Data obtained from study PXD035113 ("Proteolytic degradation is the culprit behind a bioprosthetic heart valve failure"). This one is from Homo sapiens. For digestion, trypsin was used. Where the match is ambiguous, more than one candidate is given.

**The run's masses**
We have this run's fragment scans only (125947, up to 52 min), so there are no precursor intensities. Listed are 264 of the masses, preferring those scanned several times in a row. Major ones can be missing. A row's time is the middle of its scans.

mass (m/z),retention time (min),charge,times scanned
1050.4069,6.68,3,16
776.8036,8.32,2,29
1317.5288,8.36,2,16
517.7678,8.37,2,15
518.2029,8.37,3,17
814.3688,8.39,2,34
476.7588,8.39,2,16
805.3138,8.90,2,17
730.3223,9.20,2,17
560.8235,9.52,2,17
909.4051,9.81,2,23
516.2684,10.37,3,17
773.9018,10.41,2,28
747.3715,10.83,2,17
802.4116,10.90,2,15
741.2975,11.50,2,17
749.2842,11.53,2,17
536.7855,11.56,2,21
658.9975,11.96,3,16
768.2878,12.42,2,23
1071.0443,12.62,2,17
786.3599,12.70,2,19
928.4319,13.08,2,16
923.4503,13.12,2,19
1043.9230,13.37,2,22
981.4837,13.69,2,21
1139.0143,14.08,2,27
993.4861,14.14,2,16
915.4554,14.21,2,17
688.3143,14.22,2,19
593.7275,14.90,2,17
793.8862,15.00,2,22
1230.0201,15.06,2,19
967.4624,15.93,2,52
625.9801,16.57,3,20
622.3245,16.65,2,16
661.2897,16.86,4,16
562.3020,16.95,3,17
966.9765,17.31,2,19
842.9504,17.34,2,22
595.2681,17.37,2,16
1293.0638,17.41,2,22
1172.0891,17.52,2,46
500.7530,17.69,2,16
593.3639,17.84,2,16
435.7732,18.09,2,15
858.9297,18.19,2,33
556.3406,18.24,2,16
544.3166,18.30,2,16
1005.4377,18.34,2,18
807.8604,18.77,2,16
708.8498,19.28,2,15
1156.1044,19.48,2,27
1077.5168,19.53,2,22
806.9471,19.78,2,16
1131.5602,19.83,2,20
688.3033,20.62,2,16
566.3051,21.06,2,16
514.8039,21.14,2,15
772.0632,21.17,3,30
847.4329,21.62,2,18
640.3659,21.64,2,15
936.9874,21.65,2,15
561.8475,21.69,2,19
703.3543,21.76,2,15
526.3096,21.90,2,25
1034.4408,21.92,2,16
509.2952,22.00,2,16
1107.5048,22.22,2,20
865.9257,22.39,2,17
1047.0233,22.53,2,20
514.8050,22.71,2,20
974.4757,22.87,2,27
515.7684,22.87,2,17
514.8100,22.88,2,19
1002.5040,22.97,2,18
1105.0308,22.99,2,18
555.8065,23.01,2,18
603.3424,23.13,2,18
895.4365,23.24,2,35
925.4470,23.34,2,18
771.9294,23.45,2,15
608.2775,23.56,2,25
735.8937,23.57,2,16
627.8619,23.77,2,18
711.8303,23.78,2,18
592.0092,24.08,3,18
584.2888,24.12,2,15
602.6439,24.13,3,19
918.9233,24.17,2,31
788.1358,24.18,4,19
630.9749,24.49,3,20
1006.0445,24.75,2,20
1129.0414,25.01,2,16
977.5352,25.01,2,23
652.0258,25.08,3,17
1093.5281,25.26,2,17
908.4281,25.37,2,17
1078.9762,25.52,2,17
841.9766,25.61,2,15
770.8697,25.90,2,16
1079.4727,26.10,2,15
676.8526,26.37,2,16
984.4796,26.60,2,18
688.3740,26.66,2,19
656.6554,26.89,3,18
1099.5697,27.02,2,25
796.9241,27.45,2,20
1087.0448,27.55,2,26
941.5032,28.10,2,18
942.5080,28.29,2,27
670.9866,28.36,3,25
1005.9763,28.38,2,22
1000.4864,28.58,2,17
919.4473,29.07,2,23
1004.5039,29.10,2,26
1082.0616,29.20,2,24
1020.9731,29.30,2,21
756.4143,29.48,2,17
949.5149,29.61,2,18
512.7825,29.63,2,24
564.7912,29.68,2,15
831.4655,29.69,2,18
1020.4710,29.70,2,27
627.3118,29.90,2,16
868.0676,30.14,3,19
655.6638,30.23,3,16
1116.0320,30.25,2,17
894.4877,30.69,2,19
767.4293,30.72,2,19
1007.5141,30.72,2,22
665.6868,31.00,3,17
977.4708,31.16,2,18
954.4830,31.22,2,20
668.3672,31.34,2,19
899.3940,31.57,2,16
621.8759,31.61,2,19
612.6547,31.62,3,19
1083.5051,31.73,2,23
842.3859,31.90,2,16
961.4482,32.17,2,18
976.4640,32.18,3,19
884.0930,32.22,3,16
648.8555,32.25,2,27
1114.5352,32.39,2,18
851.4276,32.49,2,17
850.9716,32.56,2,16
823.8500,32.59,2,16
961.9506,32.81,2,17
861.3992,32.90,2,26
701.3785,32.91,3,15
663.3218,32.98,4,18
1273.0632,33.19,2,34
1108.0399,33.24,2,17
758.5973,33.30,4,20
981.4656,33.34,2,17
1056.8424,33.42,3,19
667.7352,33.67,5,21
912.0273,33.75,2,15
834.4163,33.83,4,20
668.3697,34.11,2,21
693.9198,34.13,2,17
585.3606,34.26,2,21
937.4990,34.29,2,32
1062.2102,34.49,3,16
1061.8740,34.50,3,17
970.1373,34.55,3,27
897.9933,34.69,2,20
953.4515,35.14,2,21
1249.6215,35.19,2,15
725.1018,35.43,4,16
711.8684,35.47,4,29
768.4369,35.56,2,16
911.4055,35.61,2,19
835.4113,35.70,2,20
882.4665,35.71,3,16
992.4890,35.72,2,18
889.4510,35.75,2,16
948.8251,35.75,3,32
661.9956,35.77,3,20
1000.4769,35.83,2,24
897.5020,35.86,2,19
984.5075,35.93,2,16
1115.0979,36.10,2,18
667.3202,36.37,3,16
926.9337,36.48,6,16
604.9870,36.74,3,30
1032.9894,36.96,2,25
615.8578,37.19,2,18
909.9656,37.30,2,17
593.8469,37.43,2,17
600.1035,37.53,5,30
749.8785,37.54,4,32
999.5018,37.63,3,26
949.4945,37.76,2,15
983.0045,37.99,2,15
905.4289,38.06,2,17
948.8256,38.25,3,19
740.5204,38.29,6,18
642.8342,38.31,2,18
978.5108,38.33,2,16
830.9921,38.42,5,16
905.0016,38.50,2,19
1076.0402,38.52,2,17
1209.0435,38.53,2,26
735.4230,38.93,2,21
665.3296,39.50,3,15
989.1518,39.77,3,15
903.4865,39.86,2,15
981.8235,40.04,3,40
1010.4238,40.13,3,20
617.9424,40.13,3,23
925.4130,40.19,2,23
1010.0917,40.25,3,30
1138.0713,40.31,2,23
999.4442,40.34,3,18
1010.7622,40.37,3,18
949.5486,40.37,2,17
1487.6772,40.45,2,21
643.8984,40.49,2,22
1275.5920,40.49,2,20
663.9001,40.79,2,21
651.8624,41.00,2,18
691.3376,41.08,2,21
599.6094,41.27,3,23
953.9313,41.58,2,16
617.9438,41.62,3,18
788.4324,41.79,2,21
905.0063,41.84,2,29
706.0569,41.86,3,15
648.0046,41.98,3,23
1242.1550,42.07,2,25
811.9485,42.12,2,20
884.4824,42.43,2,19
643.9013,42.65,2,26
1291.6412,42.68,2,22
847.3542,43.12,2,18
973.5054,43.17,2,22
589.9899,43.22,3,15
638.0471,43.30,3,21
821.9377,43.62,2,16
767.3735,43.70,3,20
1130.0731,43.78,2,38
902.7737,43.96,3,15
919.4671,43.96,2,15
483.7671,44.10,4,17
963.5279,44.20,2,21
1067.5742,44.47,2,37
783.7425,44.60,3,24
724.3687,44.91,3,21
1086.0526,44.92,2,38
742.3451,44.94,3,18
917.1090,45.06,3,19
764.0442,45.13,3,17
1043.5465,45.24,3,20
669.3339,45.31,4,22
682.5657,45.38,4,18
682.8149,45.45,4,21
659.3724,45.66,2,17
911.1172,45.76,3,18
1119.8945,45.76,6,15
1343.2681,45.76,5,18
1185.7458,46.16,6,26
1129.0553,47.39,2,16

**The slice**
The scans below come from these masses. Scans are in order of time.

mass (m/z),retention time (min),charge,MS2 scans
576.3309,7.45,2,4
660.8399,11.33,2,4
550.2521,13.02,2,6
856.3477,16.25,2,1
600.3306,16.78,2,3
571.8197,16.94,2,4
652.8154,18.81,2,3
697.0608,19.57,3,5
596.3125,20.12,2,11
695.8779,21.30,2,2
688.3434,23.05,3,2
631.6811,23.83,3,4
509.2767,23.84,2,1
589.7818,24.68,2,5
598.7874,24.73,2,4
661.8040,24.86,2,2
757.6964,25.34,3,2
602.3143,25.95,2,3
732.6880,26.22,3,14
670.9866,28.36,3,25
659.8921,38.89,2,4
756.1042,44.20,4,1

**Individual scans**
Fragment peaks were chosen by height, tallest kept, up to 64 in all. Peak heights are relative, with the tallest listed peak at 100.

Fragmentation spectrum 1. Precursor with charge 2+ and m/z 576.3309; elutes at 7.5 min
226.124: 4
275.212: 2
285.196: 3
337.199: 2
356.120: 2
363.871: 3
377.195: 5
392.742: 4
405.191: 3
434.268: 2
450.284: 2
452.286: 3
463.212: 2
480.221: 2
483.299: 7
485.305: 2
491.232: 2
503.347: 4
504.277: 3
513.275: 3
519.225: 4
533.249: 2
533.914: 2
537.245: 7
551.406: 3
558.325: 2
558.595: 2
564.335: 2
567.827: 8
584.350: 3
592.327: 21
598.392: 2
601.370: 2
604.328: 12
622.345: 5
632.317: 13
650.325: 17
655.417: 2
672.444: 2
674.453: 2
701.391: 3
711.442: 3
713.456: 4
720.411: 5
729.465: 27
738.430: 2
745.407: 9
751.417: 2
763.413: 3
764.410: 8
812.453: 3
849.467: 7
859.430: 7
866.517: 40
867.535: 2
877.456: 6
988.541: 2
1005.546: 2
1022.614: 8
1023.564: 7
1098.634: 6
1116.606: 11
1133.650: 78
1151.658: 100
Fragment assignments: 275.212 = y2 | 672.444 = y6 | 729.465 = y7 | 866.517 = y8 | 483.299 = y9^2+ | 1022.614 = y10 | 480.221 = b5 | 537.245 = b6 | 650.325 = b7 | 763.413 = b8 | 877.456 = b9 | 1005.546 = b10 | 485.305 = y4-NH3 | 598.392 = y5-NH3 | 655.417 = y6-NH3 | 405.191 = b4-H2O | 632.317 = b7-H2O | 745.407 = b8-H2O | 1151.658 = p
Top candidate: EGVHGGLINKK
Confidence: high

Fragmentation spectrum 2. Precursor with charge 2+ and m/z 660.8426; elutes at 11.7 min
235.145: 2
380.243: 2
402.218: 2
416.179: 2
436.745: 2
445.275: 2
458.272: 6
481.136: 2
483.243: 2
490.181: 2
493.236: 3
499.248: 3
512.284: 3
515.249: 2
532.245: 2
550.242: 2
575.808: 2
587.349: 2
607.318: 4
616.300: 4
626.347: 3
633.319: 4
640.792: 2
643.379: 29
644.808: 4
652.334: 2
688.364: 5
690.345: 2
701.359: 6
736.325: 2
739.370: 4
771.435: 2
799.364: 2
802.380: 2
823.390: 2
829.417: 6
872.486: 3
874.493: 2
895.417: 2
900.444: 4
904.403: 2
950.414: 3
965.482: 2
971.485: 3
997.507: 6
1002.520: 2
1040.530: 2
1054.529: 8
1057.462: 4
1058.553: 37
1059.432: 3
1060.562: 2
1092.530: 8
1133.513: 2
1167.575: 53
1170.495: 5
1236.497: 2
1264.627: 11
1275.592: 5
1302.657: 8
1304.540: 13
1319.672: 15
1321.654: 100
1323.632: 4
Fragment assignments: 445.275 = y4 | 643.379 = y6 | 771.435 = y7 | 872.486 = y8 | 436.745 = y8^2+ | 1058.553 = y10 | 550.242 = b5 | 626.347 = y6-NH3 | 1040.530 = y10-H2O | 532.245 = b5-H2O | 235.145 = a2 | 652.334 = p-NH3^2+ | 416.179 = internal GETQ
Top candidate: YVGETQPTGQIK
Confidence: fairly high

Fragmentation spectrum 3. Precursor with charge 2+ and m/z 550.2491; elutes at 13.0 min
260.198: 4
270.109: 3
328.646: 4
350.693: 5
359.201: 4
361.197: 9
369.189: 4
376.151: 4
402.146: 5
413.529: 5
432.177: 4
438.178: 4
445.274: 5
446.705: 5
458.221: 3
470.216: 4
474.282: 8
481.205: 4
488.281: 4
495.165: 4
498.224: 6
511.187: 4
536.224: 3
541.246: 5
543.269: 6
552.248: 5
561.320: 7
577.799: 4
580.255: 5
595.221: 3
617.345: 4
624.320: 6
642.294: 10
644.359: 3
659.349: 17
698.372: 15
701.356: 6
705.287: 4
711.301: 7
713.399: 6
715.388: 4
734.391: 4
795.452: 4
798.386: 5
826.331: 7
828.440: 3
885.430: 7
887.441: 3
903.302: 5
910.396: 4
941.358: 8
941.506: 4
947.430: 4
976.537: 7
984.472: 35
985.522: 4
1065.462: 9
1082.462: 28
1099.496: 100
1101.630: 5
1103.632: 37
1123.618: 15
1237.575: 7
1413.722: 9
Fragment assignments: 361.197 = y2 | 474.282 = y3 | 561.320 = y4 | 698.372 = y5 | 984.472 = y8 | 541.246 = p-H2O^2+ | 1099.496 = p
Top candidate: DGNDHSLWR
Confidence: fairly high

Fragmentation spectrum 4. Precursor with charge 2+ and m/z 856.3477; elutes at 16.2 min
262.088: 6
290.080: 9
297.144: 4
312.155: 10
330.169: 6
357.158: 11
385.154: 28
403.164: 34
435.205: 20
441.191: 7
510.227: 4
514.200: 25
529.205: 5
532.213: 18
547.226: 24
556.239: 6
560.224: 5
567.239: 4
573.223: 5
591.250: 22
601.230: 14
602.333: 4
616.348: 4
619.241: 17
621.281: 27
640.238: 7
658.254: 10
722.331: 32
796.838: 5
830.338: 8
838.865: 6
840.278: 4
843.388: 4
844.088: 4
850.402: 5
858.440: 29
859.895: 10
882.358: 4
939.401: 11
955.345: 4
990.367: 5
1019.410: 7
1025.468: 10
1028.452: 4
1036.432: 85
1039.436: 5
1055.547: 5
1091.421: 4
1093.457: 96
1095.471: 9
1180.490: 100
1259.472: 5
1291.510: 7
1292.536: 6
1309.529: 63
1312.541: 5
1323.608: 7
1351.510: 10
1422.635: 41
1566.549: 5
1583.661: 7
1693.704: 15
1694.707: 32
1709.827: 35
Fragment assignments: 435.205 = y3 | 621.281 = y4 | 722.331 = y5 | 882.358 = y6 | 1036.432 = y8 | 1093.457 = y9 | 547.226 = y9^2+ | 1180.490 = y10 | 1309.529 = y11 | 1422.635 = y12 | 290.080 = b2 | 403.164 = b3 | 532.213 = b4 | 619.241 = b5 | 830.338 = b8 | 990.367 = b9 | 1091.421 = b10 | 1019.410 = y8-NH3 | 1291.510 = y11-H2O | 385.154 = b3-H2O | 514.200 = b4-H2O | 601.230 = b5-H2O | 658.254 = b6-H2O | 1259.472 = b11-H2O | 262.088 = a2 | 312.155 = internal IES-H2O | 330.169 = internal IES
Top candidate: EC(+57.02)IESGPGC(+57.02)TWC(+57.02)QK
Confidence: high

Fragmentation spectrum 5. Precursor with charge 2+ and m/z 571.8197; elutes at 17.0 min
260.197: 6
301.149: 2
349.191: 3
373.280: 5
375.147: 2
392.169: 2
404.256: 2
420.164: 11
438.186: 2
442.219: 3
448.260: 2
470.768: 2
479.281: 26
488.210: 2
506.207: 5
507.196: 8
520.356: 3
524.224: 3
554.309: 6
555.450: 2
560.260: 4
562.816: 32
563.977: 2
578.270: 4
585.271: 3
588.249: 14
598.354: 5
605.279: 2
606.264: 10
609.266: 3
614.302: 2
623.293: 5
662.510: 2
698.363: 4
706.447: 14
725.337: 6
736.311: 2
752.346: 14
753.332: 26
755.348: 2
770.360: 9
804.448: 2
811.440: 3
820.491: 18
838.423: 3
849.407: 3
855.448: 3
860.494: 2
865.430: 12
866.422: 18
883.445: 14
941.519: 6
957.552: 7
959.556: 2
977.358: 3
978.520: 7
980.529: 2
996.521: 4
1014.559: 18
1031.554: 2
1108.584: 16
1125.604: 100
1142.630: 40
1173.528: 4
Fragment assignments: 260.197 = y2 | 373.280 = y3 | 520.356 = y4 | 706.447 = y6 | 820.491 = y7 | 957.552 = y8 | 479.281 = y8^2+ | 1014.559 = y9 | 524.224 = b5 | 623.293 = b6 | 770.360 = b7 | 883.445 = b8 | 442.219 = b8^2+ | 996.521 = b9 | 470.768 = y8-NH3^2+ | 420.164 = b4-NH3 | 506.207 = b5-H2O | 507.196 = b5-NH3 | 605.279 = b6-H2O | 606.264 = b6-NH3 | 752.346 = b7-H2O | 753.332 = b7-NH3 | 865.430 = b8-H2O | 866.422 = b8-NH3 | 978.520 = b9-H2O | 855.448 = a8 | 562.816 = p-H2O^2+ | 1142.630 = p | 301.149 = internal NSV
Top candidate: QGHNSVFLIK
Confidence: high

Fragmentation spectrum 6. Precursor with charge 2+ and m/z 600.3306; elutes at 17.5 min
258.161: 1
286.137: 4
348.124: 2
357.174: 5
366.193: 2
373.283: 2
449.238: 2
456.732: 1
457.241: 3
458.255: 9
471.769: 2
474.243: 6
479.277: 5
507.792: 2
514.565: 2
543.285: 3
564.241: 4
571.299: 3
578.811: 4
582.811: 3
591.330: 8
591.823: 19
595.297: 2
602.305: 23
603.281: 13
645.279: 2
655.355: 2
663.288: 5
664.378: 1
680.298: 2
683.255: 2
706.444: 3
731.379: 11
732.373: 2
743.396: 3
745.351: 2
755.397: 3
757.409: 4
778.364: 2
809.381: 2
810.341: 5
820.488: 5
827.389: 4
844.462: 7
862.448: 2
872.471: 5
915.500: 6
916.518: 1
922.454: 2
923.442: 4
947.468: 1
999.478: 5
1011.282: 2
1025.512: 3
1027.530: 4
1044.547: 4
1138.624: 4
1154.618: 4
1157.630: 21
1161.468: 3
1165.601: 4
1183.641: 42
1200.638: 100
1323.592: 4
Against scan 5, this peptide measures about 57.02 Da heavier. Recurring here: scan 5's y3, y6, y7 and y8^2+. Moved by the same mass: that scan's b7 to 827.389.
Fragment assignments: 373.283 = y3 | 706.444 = y6 | 820.488 = y7 | 479.277 = y8^2+ | 507.792 = y9^2+ | 680.298 = b6 | 827.389 = b7 | 663.288 = b6-NH3 | 809.381 = b7-H2O | 810.341 = b7-NH3 | 922.454 = b8-H2O | 923.442 = b8-NH3 | 591.330 = p-H2O^2+ | 591.823 = p-NH3^2+
Top candidate: (+57.02)-QGHNSVFLIK
Confidence: medium
Alternatives: QGH(+57.02)NSVFLIK - very low
The peaks do not settle the modification site.

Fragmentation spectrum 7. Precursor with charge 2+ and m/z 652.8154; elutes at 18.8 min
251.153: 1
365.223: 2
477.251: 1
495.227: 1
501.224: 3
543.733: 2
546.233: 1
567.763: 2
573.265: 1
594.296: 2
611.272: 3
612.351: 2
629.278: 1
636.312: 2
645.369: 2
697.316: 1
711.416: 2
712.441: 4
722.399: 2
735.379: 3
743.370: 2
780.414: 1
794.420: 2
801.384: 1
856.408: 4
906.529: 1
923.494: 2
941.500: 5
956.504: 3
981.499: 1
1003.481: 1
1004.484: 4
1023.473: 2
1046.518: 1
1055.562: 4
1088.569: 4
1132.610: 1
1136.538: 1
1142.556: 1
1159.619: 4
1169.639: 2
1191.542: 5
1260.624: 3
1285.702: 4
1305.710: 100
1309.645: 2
Fragment assignments: 501.224 = y3 | 629.278 = y4 | 856.408 = y6 | 1003.481 = y7 | 567.763 = y8^2+ | 1191.542 = y9 | 611.272 = y4-H2O | 546.233 = b5-NH3
Top candidate: LGMFNIQH(+57.02)C(+57.02)K
Confidence: very low

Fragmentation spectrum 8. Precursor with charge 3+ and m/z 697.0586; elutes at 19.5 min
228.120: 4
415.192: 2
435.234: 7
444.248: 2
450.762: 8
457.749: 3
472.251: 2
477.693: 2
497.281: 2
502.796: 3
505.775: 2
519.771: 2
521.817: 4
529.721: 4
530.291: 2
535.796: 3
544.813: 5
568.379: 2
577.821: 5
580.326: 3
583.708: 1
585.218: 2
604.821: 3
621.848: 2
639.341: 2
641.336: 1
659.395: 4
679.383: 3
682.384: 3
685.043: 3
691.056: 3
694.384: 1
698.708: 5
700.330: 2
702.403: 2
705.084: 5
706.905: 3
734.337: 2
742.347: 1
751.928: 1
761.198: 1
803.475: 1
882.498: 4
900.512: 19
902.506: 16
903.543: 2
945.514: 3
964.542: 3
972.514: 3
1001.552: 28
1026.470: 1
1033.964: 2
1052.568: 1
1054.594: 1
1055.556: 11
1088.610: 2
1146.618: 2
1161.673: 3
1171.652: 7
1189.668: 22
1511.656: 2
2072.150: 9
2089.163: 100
Fragment assignments: 702.403 = y6 | 803.475 = y7 | 900.512 = y8 | 450.762 = y8^2+ | 1001.552 = y9 | 902.506 = b7 | 1088.610 = b9 | 544.813 = b9^2+ | 1189.668 = b10 | 694.384 = b12^2+ | 472.251 = y4-H2O | 882.498 = y8-H2O | 659.395 = b5-H2O | 535.796 = b9-H2O^2+ | 1171.652 = b10-H2O | 691.056 = p-H2O^3+ | 2089.163 = p
Top candidate: (+57.02)-YTKKVPQVSTPTLVEVSR
Confidence: very low
Alternatives: YTKK(+57.02)VPQVSTPTLVEVSR - very low; YTK(+57.02)KVPQVSTPTLVEVSR - very low
The peaks do not settle the modification site.

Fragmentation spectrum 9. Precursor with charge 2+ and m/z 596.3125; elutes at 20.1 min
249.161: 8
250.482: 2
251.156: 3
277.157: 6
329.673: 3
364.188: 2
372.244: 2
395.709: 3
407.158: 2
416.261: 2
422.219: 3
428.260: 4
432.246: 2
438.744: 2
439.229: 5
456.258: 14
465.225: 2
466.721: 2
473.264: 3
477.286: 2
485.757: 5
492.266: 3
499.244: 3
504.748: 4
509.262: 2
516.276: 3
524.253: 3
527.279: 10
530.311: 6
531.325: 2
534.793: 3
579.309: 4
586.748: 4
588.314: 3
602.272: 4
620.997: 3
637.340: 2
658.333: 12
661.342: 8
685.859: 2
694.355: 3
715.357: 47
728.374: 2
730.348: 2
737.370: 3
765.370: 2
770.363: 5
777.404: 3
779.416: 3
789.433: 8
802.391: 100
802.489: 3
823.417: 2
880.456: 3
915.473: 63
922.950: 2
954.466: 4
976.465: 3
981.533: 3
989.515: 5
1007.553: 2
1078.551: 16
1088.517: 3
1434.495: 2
Fragment assignments: 456.258 = y4 | 658.333 = y6 | 329.673 = y6^2+ | 715.357 = y7 | 802.391 = y8 | 915.473 = y9 | 1078.551 = y10 | 277.157 = b2 | 989.515 = b9 | 439.229 = y4-NH3 | 516.276 = b5-H2O | 534.793 = b10-H2O^2+ | 249.161 = a2 | 364.188 = internal YIS
Top candidate: IYISGMAPRPS
Confidence: high

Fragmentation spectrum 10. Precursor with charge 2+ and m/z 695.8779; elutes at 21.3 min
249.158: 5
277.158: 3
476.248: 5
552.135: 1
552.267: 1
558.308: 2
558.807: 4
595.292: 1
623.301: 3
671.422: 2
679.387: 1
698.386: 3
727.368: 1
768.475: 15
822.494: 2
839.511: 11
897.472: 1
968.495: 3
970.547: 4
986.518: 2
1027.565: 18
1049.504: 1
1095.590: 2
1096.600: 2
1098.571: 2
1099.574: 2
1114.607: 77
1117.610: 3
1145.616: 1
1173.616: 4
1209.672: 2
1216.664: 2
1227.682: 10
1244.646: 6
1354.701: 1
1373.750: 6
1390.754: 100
Fragment assignments: 671.422 = y6 | 768.475 = y7 | 839.511 = y8 | 970.547 = y9 | 1027.565 = y10 | 1114.607 = y11 | 1227.682 = y12 | 277.158 = b2 | 1173.616 = b11 | 1244.646 = b12 | 822.494 = y8-NH3 | 1096.600 = y11-H2O | 1209.672 = y12-H2O | 249.158 = a2 | 1145.616 = a11 | 1390.754 = p
Top candidate: YISGMAPRPSLAK
Confidence: high

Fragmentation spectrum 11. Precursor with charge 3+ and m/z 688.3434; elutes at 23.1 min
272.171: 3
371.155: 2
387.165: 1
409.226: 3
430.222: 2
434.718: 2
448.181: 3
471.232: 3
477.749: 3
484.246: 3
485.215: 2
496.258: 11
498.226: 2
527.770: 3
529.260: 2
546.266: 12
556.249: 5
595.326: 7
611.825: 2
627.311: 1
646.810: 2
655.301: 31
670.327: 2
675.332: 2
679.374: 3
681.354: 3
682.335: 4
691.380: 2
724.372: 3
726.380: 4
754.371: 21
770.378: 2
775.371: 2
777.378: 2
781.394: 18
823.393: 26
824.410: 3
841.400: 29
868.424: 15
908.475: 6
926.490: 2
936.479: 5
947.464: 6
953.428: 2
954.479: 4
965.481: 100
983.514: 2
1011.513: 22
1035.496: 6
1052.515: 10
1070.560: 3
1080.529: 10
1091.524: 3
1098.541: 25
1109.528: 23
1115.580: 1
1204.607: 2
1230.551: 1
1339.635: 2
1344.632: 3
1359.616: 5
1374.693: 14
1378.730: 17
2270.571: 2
Fragment assignments: 841.400 = y6 | 954.479 = y7 | 477.749 = y7^2+ | 1339.635 = y10 | 670.327 = y10^2+ | 724.372 = b6 | 953.428 = b8 | 1109.528 = b9 | 611.825 = b10^2+ | 1378.730 = b11 | 823.393 = y6-H2O | 936.479 = y7-H2O | 1091.524 = b9-H2O | 546.266 = b9-H2O^2+ | 1204.607 = b10-H2O | 681.354 = b11-NH3^2+ | 682.335 = p-H2O^3+
Top candidate: NLGLYYDNRIRMYSER
Confidence: fairly high

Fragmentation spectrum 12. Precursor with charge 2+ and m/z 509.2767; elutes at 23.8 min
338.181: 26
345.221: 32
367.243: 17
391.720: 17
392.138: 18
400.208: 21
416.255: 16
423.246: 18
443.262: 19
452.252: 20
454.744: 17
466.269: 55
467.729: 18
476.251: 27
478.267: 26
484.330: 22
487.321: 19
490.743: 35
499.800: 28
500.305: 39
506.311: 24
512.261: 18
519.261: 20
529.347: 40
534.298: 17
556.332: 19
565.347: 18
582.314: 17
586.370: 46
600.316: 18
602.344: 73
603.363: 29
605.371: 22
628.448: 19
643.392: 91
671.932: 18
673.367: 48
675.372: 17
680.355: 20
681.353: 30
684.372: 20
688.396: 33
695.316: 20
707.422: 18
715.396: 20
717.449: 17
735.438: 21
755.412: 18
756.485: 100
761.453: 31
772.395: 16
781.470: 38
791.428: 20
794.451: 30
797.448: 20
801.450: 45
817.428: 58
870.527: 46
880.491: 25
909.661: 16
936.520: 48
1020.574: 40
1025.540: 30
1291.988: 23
Fragment assignments: 345.221 = y3 | 416.255 = y4 | 529.347 = y5 | 586.370 = y6 | 643.392 = y7 | 756.485 = y8 | 870.527 = y9 | 772.395 = b8
Top candidate: M(+15.99)NLGGLAVAR
Confidence: high

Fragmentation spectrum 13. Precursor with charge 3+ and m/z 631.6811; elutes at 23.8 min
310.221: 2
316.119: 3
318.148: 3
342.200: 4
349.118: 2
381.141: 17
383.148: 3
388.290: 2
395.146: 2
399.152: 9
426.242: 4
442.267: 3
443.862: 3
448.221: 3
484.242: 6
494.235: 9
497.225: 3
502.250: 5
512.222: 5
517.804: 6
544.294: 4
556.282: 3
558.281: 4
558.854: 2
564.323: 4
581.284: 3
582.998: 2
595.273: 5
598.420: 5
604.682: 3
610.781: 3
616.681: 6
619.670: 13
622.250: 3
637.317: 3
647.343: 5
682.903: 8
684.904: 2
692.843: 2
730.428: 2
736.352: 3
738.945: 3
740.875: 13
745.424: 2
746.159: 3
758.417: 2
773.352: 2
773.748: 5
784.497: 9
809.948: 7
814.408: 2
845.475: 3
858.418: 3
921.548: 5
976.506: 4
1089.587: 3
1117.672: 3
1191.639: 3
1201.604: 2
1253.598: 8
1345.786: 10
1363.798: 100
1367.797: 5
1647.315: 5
Fragment assignments: 388.290 = y3 | 598.420 = y5 | 784.497 = y7 | 921.548 = y8 | 1363.798 = y12 | 738.945 = y13^2+ | 316.119 = b3 | 1345.786 = y12-H2O | 730.428 = y13-NH3^2+ | 845.475 = y15-NH3^2+ | 399.152 = b4-H2O
Top candidate: EGETITEVIHGEPIIKK
Confidence: fairly high

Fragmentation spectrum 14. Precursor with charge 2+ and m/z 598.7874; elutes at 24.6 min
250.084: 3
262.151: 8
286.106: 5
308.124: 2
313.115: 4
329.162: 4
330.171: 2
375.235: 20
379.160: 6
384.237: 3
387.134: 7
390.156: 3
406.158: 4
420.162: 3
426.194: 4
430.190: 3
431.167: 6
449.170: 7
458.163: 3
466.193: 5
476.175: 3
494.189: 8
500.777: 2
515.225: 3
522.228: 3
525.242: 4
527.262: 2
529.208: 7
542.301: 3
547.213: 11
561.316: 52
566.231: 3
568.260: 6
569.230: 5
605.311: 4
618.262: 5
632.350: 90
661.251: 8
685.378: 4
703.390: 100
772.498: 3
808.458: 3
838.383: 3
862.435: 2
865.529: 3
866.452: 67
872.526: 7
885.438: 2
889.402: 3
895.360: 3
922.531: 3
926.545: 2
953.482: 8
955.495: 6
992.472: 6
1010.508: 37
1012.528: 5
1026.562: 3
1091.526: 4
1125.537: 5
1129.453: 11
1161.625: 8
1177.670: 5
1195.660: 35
Fragment assignments: 262.151 = y2 | 375.235 = y3 | 561.316 = y4 | 632.350 = y5 | 703.390 = y6 | 866.452 = y7 | 953.482 = y8 | 1010.508 = y9 | 1125.537 = y10 | 494.189 = b5 | 685.378 = y6-H2O | 313.115 = b4-H2O | 476.175 = b5-H2O | 547.213 = b6-H2O | 466.193 = a5 | 308.124 = internal GSY | 329.162 = internal AAW | 379.160 = internal GSYA
Top candidate: ADGSYAAWLSR
Confidence: high

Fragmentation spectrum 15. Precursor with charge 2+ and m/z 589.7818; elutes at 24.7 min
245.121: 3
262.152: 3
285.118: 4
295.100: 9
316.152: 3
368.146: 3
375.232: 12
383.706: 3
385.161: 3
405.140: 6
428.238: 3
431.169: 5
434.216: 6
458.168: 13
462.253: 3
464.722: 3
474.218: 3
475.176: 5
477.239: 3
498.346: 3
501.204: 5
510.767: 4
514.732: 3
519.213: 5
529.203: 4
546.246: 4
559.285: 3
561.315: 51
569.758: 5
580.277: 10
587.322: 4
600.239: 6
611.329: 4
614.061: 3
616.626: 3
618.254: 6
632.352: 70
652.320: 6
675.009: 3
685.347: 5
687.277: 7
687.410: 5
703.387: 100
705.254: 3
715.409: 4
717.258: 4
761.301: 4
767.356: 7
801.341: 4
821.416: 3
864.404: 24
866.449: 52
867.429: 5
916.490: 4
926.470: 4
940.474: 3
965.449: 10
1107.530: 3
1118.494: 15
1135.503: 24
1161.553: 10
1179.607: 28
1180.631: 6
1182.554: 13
Relative to scan 14, the neutral mass is about 18.01 Da lighter. Shared peaks include scan 14's y2, y3, y4, y5, y6 and y7. Shifted by that mass: that scan's y10 to 1107.530.
Fragment assignments: 262.152 = y2 | 375.232 = y3 | 561.315 = y4 | 632.352 = y5 | 703.387 = y6 | 866.449 = y7 | 477.239 = y8^2+ | 1107.530 = y10 | 618.254 = b7 | 245.121 = y2-NH3 | 295.100 = b4-H2O | 458.168 = b5-H2O | 529.203 = b6-H2O | 600.239 = b7-H2O | 405.140 = internal D(-18.01)GSY
Top candidate: AD(-18.01)GSYAAWLSR
Confidence: low
Alternatives: ADGS(-18.01)YAAWLSR - very low
The peaks do not settle the modification site.

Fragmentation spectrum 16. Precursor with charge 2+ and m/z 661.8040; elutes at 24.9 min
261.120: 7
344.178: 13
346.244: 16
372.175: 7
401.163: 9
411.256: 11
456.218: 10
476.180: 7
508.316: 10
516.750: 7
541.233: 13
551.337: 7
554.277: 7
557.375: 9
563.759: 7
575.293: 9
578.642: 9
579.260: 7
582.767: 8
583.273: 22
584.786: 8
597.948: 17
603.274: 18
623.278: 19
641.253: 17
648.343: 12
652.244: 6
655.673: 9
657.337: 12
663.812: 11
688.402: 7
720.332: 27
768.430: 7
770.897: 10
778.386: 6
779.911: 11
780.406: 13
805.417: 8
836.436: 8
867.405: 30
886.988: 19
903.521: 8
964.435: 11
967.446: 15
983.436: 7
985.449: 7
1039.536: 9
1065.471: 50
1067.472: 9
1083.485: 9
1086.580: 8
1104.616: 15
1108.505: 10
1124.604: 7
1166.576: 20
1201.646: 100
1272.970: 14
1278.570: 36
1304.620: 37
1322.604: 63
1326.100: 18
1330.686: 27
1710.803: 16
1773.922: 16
Fragment assignments: 623.278 = y5 | 720.332 = y6 | 867.405 = y7 | 964.435 = y8 | 1065.471 = y9 | 582.767 = y10^2+ | 456.218 = b5 | 603.274 = b6 | 1322.604 = p
Top candidate: GTVTD(-18.01)FPGFDER
Confidence: medium
Alternatives: GTVT(-18.01)DFPGFDER - very low
The peaks do not settle the modification site.

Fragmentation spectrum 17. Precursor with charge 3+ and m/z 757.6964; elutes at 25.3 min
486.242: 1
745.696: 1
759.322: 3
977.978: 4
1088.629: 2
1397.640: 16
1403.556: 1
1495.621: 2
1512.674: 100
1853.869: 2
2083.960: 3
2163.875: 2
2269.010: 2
Fragment assignments: -
Top candidate: not identified

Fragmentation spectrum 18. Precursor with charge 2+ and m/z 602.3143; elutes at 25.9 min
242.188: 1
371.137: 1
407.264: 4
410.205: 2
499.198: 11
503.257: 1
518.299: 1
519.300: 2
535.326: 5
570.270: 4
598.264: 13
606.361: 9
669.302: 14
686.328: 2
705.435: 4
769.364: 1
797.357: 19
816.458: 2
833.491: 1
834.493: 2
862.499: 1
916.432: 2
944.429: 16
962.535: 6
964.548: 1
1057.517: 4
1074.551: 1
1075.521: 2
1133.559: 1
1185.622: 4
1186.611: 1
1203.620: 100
Fragment assignments: 407.264 = y3 | 535.326 = y4 | 606.361 = y5 | 705.435 = y6 | 833.491 = y7 | 371.137 = b3 | 499.198 = b4 | 598.264 = b5 | 669.302 = b6 | 797.357 = b7 | 944.429 = b8 | 1057.517 = b9 | 242.188 = y2-H2O | 518.299 = y4-NH3 | 816.458 = y7-NH3 | 570.270 = a5 | 769.364 = a7 | 916.432 = a8 | 1203.620 = p | 410.205 = internal E(-18.01)QVA
Top candidate: QME(-18.01)QVAQFLK
Confidence: low

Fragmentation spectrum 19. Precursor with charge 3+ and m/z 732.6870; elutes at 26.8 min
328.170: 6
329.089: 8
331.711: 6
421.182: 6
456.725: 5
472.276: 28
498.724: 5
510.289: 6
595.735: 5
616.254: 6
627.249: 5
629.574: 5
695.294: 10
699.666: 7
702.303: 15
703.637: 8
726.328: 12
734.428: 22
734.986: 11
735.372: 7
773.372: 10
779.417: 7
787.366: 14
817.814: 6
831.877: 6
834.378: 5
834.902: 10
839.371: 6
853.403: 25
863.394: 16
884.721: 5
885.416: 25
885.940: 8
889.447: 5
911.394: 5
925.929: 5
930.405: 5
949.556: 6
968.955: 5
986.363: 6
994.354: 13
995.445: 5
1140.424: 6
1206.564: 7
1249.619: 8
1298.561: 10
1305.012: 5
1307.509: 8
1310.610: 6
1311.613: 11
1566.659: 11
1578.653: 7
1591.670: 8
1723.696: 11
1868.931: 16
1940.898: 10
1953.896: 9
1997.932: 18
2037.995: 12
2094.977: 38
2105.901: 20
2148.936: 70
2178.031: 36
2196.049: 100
Fragment assignments: 472.276 = y4 | 853.403 = y7 | 1310.610 = y11 | 834.902 = y14^2+ | 885.416 = y15^2+ | 1868.931 = y16 | 1997.932 = y17 | 2094.977 = y18 | 787.366 = b7 | 2196.049 = p
Top candidate: TPEVTC(+57.02)VVVD(+57.02)VSHEDPEVK
Confidence: low
Alternatives: TPEVTC(+57.02)VVVDVSHED(+57.02)PEVK - very low; TPEVTC(+57.02)VVVDVSHE(+57.02)DPEVK - very low
The peaks do not settle the modification site.

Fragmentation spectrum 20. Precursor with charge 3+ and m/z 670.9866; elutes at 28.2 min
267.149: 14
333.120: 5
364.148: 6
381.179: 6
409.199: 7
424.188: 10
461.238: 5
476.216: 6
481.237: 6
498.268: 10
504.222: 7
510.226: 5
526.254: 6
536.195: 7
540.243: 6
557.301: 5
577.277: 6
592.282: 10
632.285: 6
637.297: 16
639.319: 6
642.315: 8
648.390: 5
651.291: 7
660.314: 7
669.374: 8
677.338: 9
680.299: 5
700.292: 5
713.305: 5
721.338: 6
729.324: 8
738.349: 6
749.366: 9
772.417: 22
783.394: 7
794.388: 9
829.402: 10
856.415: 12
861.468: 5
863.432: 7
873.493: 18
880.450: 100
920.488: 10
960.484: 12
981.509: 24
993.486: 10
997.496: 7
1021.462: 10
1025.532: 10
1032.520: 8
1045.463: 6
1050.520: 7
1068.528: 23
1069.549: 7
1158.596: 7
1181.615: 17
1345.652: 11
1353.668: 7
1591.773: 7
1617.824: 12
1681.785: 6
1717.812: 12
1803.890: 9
Fragment assignments: -
Top candidate: no peptide assigned

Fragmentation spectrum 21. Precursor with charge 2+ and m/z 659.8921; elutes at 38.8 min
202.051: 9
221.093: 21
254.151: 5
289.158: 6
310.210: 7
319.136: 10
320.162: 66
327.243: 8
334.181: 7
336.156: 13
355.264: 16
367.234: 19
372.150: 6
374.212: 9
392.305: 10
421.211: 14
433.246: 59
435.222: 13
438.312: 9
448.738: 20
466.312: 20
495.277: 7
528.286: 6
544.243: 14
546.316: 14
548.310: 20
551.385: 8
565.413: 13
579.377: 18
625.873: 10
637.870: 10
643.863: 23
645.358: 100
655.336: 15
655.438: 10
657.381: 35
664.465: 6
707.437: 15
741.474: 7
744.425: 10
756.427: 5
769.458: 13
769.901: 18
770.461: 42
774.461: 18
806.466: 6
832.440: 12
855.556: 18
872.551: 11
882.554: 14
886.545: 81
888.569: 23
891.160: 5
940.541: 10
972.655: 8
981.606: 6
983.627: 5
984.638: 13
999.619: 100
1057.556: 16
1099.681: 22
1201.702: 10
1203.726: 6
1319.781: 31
Fragment assignments: 336.156 = y2 | 435.222 = y3 | 548.310 = y4 | 645.358 = y5 | 886.545 = y7 | 999.619 = y8 | 221.093 = b2 | 320.162 = b3 | 433.246 = b4 | 983.627 = b9 | 1201.702 = b10 | 756.427 = y6-NH3 | 438.312 = internal KPLV | 528.286 = internal PLVW(+31.99)
Top candidate: GYVIIKPLVW(+31.99)V
Confidence: fairly high

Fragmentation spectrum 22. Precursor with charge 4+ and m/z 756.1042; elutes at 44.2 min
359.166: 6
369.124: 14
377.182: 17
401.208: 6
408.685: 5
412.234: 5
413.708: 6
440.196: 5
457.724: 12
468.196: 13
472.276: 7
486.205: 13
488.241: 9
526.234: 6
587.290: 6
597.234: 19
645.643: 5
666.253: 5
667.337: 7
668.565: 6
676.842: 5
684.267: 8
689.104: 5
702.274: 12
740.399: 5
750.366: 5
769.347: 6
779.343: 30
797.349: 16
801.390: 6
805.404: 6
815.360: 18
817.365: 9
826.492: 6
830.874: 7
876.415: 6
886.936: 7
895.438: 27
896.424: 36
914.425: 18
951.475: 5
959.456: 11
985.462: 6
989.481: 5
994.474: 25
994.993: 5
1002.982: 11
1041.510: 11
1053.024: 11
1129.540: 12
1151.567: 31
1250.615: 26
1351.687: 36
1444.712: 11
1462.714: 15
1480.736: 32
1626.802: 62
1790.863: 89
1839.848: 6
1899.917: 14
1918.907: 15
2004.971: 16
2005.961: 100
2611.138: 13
Fragment assignments: 750.366 = y11^2+ | 914.425 = y14^2+ | 797.349 = b6 | 587.290 = y4-NH3 | 666.253 = b5-H2O
Top candidate: EFEYDLLVNADVNSTQHQQWFYFK
Confidence: very low
Alternatives: VFNYGGYLSVHM(+15.99)RC(+57.02)HTGEKPLHC(+57.02)N(+0.98)K - very low; VFNYGGYLSVHM(+15.99)RC(+57.02)HTGEKPLHC(+57.02)NK selected as M+1 - very low; VFNYGGYLSVHMRC(+57.02)HTGEKP(+15.99)LHC(+57.02)NK selected as M+1 - very low

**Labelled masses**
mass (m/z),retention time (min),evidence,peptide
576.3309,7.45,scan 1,EGVHGGLINKK
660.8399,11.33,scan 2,YVGETQPTGQIK
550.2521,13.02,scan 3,DGNDHSLWR
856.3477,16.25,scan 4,EC(+57.02)IESGPGC(+57.02)TWC(+57.02)QK
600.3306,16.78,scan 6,(+57.02)-QGHNSVFLIK (uncertain)
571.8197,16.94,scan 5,QGHNSVFLIK
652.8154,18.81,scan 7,LGMFNIQH(+57.02)C(+57.02)K (only a guess)
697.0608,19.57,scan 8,(+57.02)-YTKKVPQVSTPTLVEVSR (only a guess)
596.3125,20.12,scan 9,IYISGMAPRPS
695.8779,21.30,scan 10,YISGMAPRPSLAK
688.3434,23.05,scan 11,NLGLYYDNRIRMYSER
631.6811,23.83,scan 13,EGETITEVIHGEPIIKK
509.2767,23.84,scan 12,M(+15.99)NLGGLAVAR
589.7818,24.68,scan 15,AD(-18.01)GSYAAWLSR (site uncertain)
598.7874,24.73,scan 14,ADGSYAAWLSR
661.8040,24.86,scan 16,GTVTD(-18.01)FPGFDER (site uncertain)
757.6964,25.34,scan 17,unknown
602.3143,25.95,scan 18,QME(-18.01)QVAQFLK (only a guess)
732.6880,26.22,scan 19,TPEVTC(+57.02)VVVD(+57.02)VSHEDPEVK (uncertain)
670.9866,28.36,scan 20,unknown
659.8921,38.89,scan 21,GYVIIKPLVW(+31.99)V
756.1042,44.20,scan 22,EFEYDLLVNADVNSTQHQQWFYFK (only a guess)